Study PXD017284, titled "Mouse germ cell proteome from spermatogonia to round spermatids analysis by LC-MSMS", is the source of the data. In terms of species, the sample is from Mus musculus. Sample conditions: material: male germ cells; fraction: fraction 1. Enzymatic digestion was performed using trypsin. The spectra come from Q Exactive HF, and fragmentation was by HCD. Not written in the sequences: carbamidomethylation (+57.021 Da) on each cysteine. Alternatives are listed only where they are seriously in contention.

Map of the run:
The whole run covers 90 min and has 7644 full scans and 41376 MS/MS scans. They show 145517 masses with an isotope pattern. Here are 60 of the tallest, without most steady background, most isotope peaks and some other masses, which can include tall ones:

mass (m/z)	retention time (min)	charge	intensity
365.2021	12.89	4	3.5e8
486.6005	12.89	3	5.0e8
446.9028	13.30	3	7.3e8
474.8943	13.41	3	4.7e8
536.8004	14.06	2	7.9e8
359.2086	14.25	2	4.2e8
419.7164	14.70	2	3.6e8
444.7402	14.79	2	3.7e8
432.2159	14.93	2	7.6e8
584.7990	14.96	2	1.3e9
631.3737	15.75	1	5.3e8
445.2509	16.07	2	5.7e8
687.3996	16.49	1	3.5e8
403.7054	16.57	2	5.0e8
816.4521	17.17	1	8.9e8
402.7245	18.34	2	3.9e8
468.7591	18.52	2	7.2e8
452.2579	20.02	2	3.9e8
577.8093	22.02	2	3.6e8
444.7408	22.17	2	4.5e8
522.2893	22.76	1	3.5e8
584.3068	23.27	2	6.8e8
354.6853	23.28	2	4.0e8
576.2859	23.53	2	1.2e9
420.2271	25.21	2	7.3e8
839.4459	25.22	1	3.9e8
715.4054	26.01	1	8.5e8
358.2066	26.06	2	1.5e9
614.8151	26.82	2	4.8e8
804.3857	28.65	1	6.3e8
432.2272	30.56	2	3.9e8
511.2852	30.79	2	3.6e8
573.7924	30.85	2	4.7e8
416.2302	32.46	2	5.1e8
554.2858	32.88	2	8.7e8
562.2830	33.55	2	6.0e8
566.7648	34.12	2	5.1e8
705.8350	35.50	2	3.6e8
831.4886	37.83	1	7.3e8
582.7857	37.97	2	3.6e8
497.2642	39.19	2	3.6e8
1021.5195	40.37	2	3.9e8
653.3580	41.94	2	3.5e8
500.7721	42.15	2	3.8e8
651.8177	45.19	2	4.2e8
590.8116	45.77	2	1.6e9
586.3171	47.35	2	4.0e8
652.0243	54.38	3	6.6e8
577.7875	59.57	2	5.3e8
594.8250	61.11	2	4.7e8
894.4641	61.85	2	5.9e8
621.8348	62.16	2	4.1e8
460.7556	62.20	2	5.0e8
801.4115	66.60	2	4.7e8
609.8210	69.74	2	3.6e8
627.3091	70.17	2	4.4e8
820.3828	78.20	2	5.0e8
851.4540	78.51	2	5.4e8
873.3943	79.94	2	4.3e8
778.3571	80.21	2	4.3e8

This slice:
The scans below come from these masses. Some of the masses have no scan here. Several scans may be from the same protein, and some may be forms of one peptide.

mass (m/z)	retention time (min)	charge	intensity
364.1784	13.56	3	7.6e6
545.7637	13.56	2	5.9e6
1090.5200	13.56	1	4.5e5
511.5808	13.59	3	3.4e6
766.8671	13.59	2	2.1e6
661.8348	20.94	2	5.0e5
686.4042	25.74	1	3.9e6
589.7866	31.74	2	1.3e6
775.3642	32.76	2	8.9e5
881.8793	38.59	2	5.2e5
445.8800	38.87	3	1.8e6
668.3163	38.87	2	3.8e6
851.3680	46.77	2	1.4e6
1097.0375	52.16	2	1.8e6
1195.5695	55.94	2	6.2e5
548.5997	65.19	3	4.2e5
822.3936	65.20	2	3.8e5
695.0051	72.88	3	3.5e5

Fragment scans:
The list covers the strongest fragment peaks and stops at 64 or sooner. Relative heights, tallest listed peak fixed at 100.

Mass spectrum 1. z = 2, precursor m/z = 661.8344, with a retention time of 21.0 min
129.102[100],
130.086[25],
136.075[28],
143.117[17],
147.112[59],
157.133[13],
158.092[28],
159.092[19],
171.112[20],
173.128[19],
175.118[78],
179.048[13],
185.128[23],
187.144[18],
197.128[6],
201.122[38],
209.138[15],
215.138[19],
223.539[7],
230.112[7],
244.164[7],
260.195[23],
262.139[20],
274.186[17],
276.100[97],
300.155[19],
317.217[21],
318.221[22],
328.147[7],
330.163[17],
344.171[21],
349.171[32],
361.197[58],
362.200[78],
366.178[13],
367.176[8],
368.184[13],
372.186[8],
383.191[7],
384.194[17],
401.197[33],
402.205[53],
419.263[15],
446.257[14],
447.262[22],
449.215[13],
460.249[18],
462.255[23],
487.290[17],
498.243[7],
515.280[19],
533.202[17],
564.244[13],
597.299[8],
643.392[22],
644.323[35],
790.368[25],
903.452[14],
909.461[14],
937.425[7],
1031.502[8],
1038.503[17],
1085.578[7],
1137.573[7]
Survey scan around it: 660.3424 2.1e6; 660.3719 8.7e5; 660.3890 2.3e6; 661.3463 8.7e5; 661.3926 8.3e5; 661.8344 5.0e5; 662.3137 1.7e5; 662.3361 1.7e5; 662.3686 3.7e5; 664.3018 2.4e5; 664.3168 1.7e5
Plausible peptides:
  KYQISQN[Deamidated]GEVR - 0.90
From: 5'-3' exoribonuclease 1 (Xrn1, P97789)
Assignments:
y1: 175.118
y2: 274.186
y4: 460.249
y7: 790.368
y8: 903.452
y9: 1031.502
y1-NH3: 158.092
imm(Y): 136.075

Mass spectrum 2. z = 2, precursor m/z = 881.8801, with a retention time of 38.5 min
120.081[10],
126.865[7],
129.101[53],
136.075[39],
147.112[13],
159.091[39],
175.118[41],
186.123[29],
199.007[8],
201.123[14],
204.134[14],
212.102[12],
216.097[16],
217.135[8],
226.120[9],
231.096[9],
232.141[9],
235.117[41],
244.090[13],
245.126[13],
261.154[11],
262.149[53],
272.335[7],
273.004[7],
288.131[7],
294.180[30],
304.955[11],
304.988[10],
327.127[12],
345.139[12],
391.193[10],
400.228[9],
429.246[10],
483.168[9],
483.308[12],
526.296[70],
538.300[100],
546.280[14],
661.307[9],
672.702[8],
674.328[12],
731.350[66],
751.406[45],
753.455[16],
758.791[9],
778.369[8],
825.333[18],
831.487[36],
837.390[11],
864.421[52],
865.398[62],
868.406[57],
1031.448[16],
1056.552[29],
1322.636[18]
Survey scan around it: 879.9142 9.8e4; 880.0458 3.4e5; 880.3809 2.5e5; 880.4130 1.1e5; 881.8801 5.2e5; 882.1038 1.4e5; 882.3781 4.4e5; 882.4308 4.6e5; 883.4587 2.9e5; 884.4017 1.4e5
Plausible peptides:
  LSQDQCYHGPWESR - 0.99
From: Processing of 1, ribonuclease P/MRP family, (S. cerevisiae) (Pop1, Q8K205)
Assignments:
y1: 175.118
y2: 262.149
y3: 391.193
y5: 674.328
y6: 731.350
y7: 868.406
y13^2: 825.333
b2: 201.123
y2-NH3: 245.126
imm(Y): 136.075
imm(W): 159.091

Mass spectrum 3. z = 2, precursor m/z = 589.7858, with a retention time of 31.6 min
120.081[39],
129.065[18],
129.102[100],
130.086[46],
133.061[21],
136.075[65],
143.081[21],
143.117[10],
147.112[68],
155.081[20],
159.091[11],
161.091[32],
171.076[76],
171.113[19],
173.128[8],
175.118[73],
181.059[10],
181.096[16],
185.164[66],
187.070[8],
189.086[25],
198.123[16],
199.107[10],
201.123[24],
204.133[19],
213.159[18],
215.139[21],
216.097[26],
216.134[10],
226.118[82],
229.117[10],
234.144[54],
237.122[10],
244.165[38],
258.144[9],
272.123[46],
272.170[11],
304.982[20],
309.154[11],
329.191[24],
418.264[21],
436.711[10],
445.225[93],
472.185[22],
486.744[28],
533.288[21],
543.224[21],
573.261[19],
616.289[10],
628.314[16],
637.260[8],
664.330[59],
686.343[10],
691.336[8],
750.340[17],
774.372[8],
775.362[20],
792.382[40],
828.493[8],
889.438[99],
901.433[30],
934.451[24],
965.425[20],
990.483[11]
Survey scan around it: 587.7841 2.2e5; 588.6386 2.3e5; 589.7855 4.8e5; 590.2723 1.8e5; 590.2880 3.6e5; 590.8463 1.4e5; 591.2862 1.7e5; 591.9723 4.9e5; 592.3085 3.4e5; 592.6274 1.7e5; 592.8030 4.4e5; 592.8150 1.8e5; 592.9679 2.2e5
Plausible peptides:
  TSTPQMDALSK - 0.99
From: Tyrosine-protein phosphatase non-receptor type 13 (Ptpn13, Q64512)
Assignments:
y1: 147.112
y2: 234.144
y4: 418.264
y5: 533.288
y6: 664.330
y7: 792.382
y8: 889.438
y8^2: 445.225
y9: 990.483
b2: 189.086
y1-H2O: 129.102
y1-NH3: 130.086
y2-H2O: 216.134
y5-H2O^2: 258.144
y7-H2O: 774.372
y7-NH3: 775.362
y8-NH3^2: 436.711
y9-H2O^2: 486.744
b2-H2O: 171.076
b3-H2O: 272.123
a2: 161.091
internal TP-CO: 171.113
internal LS-CO: 173.128
internal TP-H2O: 181.096
internal DA: 187.070
internal PQ-CO: 198.123
internal TP: 199.107
internal LS: 201.123
internal PQ: 226.118
internal PQMD: 472.185
internal PQMDA: 543.224

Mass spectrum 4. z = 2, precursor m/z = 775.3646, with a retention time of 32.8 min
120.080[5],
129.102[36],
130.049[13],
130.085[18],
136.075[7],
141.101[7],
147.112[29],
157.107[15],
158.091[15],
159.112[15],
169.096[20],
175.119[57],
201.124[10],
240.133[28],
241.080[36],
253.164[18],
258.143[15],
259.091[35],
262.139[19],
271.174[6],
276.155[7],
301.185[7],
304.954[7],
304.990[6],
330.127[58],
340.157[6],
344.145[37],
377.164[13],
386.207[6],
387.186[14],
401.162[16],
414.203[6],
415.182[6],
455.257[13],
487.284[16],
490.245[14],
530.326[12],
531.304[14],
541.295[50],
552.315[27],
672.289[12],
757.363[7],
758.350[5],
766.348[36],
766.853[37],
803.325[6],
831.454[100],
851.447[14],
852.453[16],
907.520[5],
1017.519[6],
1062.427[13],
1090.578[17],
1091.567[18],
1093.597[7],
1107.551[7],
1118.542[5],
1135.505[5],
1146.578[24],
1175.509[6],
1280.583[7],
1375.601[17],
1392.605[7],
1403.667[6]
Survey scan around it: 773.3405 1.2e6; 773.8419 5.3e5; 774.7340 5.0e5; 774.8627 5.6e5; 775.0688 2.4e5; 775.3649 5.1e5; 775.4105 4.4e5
Plausible peptides:
  RQEEEMMQLQAR picked at isotope +1 - 0.99
From: Tyrosine-protein phosphatase non-receptor type 13 (Ptpn13, Q64512)
Assignments:
y1: 175.119
y9: 1135.505
y11: 1392.605
b3: 414.203
b5: 672.289
b6: 803.325
b8: 1062.427
b9: 1175.509
y1-H2O: 157.107
y1-NH3: 158.091
y11-NH3: 1375.601
a3: 386.207
parent-NH3^2: 766.348
parent-NH3^2 13C: 766.853

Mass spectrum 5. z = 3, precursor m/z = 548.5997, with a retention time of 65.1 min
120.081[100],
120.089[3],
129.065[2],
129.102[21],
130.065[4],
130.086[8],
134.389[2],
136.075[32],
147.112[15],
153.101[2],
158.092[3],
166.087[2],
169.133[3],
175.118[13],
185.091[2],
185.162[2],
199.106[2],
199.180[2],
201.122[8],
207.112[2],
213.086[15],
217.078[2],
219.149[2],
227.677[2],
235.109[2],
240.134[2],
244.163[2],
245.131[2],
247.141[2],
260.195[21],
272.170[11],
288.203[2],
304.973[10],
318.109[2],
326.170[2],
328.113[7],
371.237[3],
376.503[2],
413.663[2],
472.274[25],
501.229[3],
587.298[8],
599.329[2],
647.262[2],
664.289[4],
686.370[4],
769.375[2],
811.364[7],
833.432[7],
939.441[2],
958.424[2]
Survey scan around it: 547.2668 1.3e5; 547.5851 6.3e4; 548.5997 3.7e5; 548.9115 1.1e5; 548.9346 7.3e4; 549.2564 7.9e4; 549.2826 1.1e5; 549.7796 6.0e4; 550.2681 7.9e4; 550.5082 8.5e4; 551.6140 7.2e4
Plausible peptides:
  KENEYFFVDPDLK - 0.99
From: Tyrosine-protein phosphatase non-receptor type 13 (Ptpn13, Q64512)
Assignments:
y1: 147.112
y2: 260.195
y4: 472.274
y5: 587.298
y6: 686.370
y7: 833.432
b4: 501.229
b5: 664.289
b6: 811.364
b7: 958.424
y1-H2O: 129.102
y1-NH3: 130.086
b2-H2O: 240.134
b5-NH3: 647.262
internal DP-CO: 185.091
internal DP: 213.086
internal FV-CO: 219.149
internal FV: 247.141
internal PDL: 326.170
internal DPD: 328.113
imm(F): 120.081
imm(Y): 136.075

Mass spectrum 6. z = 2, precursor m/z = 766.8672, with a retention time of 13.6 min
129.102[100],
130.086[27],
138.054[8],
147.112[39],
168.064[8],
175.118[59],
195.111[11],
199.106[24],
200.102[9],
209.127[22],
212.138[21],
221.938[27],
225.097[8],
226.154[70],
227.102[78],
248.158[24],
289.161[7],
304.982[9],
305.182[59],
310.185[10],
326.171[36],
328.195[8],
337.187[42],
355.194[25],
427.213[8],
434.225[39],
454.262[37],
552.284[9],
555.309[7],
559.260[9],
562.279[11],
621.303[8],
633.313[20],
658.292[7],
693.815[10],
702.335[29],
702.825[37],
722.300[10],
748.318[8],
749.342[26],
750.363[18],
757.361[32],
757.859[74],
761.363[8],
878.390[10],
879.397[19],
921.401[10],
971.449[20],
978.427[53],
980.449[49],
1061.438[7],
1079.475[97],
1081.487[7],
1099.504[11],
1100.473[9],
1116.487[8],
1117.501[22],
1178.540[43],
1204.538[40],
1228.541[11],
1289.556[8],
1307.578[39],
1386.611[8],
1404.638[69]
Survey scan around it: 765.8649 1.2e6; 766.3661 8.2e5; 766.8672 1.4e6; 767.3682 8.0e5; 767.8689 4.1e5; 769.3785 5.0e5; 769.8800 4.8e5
Plausible peptides:
  KPEVTGCQAQEGTK - 0.99
From: Processing of 1, ribonuclease P/MRP family, (S. cerevisiae) (Pop1, Q8K205)
Assignments:
y1: 147.112
y2: 248.158
y3: 305.182
y4: 434.225
y5: 562.279
y6: 633.313
y7: 761.363
y8: 921.401
y9: 978.427
y10: 1079.475
y11: 1178.540
y12: 1307.578
y13: 1404.638
y13^2: 702.825
b2: 226.154
b3: 355.194
b4: 454.262
b5: 555.309
b9: 971.449
b10: 1099.504
b11: 1228.541
b13: 1386.611
b13^2: 693.815
y1-H2O: 129.102
y1-NH3: 130.086
y12-H2O: 1289.556
b2-NH3: 209.127
b3-H2O: 337.187
b10-H2O: 1081.487
parent-H2O^2: 757.859
internal PE-CO: 199.106
internal QA: 200.102
internal PE: 227.102
internal PEV: 326.171
internal PEVT: 427.213

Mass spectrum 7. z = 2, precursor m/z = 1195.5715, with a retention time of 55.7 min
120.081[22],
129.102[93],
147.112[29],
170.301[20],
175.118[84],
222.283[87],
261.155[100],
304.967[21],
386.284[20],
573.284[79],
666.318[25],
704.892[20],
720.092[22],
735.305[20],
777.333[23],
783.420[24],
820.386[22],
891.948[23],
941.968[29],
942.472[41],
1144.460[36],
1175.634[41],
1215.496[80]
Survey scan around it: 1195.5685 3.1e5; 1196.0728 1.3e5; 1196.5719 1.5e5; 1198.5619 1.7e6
Plausible peptides:
  SSTSDALDTHEAPLSQQTFLNK - 0.60
  something unlisted - 0.40
From: a variant or close relative of Tyrosine-protein phosphatase non-receptor type 13 (Ptpn13, Q64512), if the peptide is right
Assignments:
y1: 147.112
y2: 261.155
y10: 1175.634
b8: 777.333
b11: 1144.460
b12: 1215.496
y1-H2O: 129.102
imm(F): 120.081

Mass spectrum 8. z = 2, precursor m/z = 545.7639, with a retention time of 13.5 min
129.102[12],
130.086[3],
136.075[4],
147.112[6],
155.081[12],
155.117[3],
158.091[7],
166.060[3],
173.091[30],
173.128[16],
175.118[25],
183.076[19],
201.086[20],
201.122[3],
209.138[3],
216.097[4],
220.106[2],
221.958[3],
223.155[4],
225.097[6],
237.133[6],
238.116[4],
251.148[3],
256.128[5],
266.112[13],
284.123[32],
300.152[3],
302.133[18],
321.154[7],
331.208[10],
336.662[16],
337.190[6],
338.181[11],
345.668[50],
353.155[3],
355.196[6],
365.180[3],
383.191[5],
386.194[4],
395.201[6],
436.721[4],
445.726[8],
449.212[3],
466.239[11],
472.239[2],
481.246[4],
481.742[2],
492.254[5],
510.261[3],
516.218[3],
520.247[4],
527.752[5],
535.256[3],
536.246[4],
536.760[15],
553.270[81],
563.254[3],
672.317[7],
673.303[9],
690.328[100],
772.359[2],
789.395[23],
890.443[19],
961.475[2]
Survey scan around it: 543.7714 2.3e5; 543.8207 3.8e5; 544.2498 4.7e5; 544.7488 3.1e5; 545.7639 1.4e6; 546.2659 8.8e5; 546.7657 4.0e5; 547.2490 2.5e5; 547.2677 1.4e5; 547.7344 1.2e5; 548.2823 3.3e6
Plausible peptides:
  EATVHSQYR - 0.99
From: Processing of 1, ribonuclease P/MRP family, (S. cerevisiae) (Pop1, Q8K205)
Assignments:
y1: 175.118
y2: 338.181
y3: 466.239
y4: 553.270
y5: 690.328
y5^2: 345.668
y6: 789.395
y6^2: 395.201
y7: 890.443
y7^2: 445.726
y8: 961.475
y8^2: 481.246
b2: 201.086
b3: 302.133
y1-NH3: 158.091
y2-NH3: 321.154
y3-NH3: 449.212
y4-H2O: 535.256
y4-NH3: 536.246
y5-H2O: 672.317
y5-NH3: 673.303
y5-H2O^2: 336.662
y6-H2O^2: 386.194
y7-H2O^2: 436.721
y8-H2O^2: 472.239
b2-H2O: 183.076
b3-H2O: 284.123
b4-H2O: 383.191
b5-H2O: 520.247
a2: 173.091
parent-H2O^2: 536.760
internal TV-CO: 173.128
internal TV: 201.122
internal VH-CO: 209.138
internal SQ: 216.097
internal HS: 225.097
internal VH: 237.133
internal HSQ: 353.155
internal HSQY: 516.218
imm(Y): 136.075

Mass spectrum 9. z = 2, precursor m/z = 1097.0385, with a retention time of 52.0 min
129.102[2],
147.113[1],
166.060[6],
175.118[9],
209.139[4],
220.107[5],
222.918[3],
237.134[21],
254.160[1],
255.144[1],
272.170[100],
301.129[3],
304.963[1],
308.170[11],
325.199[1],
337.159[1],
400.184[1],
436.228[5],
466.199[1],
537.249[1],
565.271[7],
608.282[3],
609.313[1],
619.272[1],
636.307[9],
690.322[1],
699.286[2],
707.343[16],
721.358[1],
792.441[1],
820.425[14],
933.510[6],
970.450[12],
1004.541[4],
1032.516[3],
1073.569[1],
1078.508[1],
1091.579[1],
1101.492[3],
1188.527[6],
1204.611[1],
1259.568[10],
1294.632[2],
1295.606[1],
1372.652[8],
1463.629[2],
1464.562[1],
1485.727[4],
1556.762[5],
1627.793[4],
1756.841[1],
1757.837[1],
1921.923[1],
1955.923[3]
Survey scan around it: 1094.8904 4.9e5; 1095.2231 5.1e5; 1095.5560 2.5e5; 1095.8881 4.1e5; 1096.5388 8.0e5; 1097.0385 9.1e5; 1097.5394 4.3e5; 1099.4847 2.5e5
Plausible peptides:
  VHAQEAAIIASMPGAQETDPR picked at isotope +1 - 0.99
From: Processing of 1, ribonuclease P/MRP family, (S. cerevisiae) (Pop1, Q8K205)
Assignments:
y1: 175.118
y2: 272.170
y9: 970.450
y10: 1101.492
y11: 1188.527
y12: 1259.568
y13: 1372.652
y14: 1485.727
y15: 1556.762
y16: 1627.793
y17: 1756.841
y19: 1955.923
b2: 237.134
b3: 308.170
b4: 436.228
b5: 565.271
b6: 636.307
b7: 707.343
b8: 820.425
b9: 933.510
b10: 1004.541
b11: 1091.579
y2-H2O: 254.160
y2-NH3: 255.144
b7-NH3: 690.322
b11-H2O: 1073.569
b12-H2O: 1204.611
a2: 209.139
internal HAQ: 337.159
internal HAQE: 466.199
y17 13C: 1757.837

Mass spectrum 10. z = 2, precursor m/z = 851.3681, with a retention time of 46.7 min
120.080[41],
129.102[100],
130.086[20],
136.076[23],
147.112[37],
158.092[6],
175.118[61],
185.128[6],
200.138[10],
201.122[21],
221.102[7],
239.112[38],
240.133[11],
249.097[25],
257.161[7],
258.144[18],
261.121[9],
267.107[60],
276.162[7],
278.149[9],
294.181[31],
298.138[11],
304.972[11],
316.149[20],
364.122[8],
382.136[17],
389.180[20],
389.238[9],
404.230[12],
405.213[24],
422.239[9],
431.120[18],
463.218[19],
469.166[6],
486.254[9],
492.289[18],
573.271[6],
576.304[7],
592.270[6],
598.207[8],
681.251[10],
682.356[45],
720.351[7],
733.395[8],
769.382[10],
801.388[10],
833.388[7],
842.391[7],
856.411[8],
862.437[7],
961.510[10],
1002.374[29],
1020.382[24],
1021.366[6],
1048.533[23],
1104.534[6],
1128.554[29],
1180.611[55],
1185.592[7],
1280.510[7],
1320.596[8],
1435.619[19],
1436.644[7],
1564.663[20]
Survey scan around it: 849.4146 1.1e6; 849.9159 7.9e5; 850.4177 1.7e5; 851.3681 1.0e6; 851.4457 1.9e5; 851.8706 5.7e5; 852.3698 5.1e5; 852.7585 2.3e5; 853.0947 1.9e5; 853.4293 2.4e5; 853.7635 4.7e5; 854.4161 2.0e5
Plausible peptides:
  HEDSETFSSPYQFK - 0.99
From: Tyrosine-protein phosphatase non-receptor type 13 (Ptpn13, Q64512)
Assignments:
y1: 147.112
y2: 294.181
y3: 422.239
y5: 682.356
y6: 769.382
y7: 856.411
y9: 1104.534
y11: 1320.596
y12: 1435.619
y13: 1564.663
b2: 267.107
b3: 382.136
b4: 469.166
b5: 598.207
b9: 1020.382
b11: 1280.510
y1-H2O: 129.102
y1-NH3: 130.086
y3-H2O: 404.230
y3-NH3: 405.213
b2-H2O: 249.097
b3-H2O: 364.122
b6-H2O: 681.251
b9-H2O: 1002.374
a2: 239.112
internal PY: 261.121
internal PYQ: 389.180
imm(F): 120.080
imm(Y): 136.076

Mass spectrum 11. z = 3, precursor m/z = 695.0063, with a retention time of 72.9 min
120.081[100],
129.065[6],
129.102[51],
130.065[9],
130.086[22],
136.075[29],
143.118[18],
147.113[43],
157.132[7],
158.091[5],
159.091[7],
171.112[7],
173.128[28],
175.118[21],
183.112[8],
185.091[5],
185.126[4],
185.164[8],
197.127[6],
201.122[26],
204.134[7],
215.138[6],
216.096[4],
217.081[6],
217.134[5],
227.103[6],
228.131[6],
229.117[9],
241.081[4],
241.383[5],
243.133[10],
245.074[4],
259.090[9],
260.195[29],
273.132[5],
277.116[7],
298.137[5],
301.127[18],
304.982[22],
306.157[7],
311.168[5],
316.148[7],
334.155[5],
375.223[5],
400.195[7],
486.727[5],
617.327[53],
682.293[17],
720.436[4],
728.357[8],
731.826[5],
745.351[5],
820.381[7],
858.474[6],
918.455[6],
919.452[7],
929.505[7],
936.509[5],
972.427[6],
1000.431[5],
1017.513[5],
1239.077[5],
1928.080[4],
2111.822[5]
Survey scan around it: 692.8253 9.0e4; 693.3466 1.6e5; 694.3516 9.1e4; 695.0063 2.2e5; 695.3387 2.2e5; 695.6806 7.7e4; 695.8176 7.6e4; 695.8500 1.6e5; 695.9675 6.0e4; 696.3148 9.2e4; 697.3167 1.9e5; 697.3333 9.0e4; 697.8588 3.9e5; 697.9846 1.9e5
Plausible peptides:
  LSDFDREHFSEVFVDLK - 0.99
From: 5'-3' exoribonuclease 1 (Xrn1, P97789)
Assignments:
y1: 147.113
y2: 260.195
y3: 375.223
y6: 720.436
y8: 936.509
b2: 201.122
b3: 316.148
b8: 1000.431
b11^2: 682.293
b12^2: 731.826
y1-H2O: 129.102
y1-NH3: 130.086
b2-H2O: 183.112
b3-H2O: 298.137
a2: 173.128
imm(F): 120.081

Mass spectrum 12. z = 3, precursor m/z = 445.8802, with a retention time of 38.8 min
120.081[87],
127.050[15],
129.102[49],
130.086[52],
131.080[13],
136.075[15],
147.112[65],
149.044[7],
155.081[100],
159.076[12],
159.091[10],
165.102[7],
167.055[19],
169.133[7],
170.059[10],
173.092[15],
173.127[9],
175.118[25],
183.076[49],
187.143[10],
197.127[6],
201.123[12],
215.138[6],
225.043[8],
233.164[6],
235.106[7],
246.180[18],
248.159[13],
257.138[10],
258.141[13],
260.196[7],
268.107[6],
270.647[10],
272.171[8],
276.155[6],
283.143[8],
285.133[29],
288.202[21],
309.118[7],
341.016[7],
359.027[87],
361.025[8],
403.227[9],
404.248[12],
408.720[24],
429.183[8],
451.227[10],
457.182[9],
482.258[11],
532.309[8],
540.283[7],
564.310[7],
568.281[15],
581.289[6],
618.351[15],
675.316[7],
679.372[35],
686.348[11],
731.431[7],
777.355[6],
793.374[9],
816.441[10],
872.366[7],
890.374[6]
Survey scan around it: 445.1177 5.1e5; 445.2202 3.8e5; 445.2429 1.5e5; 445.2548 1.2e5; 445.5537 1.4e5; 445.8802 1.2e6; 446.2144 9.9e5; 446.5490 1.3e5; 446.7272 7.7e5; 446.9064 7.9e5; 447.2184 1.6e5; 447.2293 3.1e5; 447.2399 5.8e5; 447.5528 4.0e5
Plausible peptides:
  EAGDFHFQSAVK - 0.99
From: Tyrosine-protein phosphatase non-receptor type 23 (Ptpn23, Q6PB44)
Assignments:
y1: 147.112
y2: 246.180
y4: 404.248
y5: 532.309
y6: 679.372
y7: 816.441
y7^2: 408.720
y8^2: 482.258
y10^2: 568.281
y1-H2O: 129.102
y1-NH3: 130.086
y5-NH3^2: 258.141
b2-H2O: 183.076
a2: 173.092
internal GDFH: 457.182
imm(F): 120.081

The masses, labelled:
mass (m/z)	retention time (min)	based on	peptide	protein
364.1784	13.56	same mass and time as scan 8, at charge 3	EATVHSQYR	Pop1
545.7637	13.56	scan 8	EATVHSQYR	Pop1
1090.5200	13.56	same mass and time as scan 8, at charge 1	EATVHSQYR	Pop1
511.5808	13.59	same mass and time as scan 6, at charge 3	KPEVTGCQAQEGTK	Pop1
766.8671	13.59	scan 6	KPEVTGCQAQEGTK	Pop1
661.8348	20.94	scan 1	KYQISQN[Deamidated]GEVR	Xrn1
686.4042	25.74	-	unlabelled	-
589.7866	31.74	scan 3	TSTPQMDALSK	Ptpn13
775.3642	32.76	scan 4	RQEEEMMQLQAR picked at isotope +1	Ptpn13
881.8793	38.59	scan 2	LSQDQCYHGPWESR	Pop1
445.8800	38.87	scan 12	EAGDFHFQSAVK	Ptpn23
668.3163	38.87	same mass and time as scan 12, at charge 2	EAGDFHFQSAVK	Ptpn23
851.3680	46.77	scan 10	HEDSETFSSPYQFK	Ptpn13
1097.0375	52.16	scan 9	VHAQEAAIIASMPGAQETDPR picked at isotope +1	Pop1
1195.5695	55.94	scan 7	SSTSDALDTHEAPLSQQTFLNK (uncertain)	a variant or close relative of Ptpn13, if the peptide is right
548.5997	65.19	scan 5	KENEYFFVDPDLK	Ptpn13
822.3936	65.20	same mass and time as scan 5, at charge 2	KENEYFFVDPDLK	Ptpn13
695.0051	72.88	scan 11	LSDFDREHFSEVFVDLK	Xrn1

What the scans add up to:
- Scans 1 and 11: 2 peptides of 5'-3' exoribonuclease 1 (Xrn1, P97789). These scans cover residues 343-359 and 805-815 of its 1719 residues.
- Scans 2, 6, 8 and 9: 4 peptides of Processing of 1, ribonuclease P/MRP family, (S. cerevisiae) (Pop1, Q8K205). These scans cover residues 676-684, 749-769, 796-809 and 907-920 of its 1045 residues.
- Scans 3, 4, 5 and 10: 4 peptides of Tyrosine-protein phosphatase non-receptor type 13 (Ptpn13, Q64512). These scans cover residues 267-291, 473-484 and 612-624 of its 2453 residues. Scan 7 may belong here too.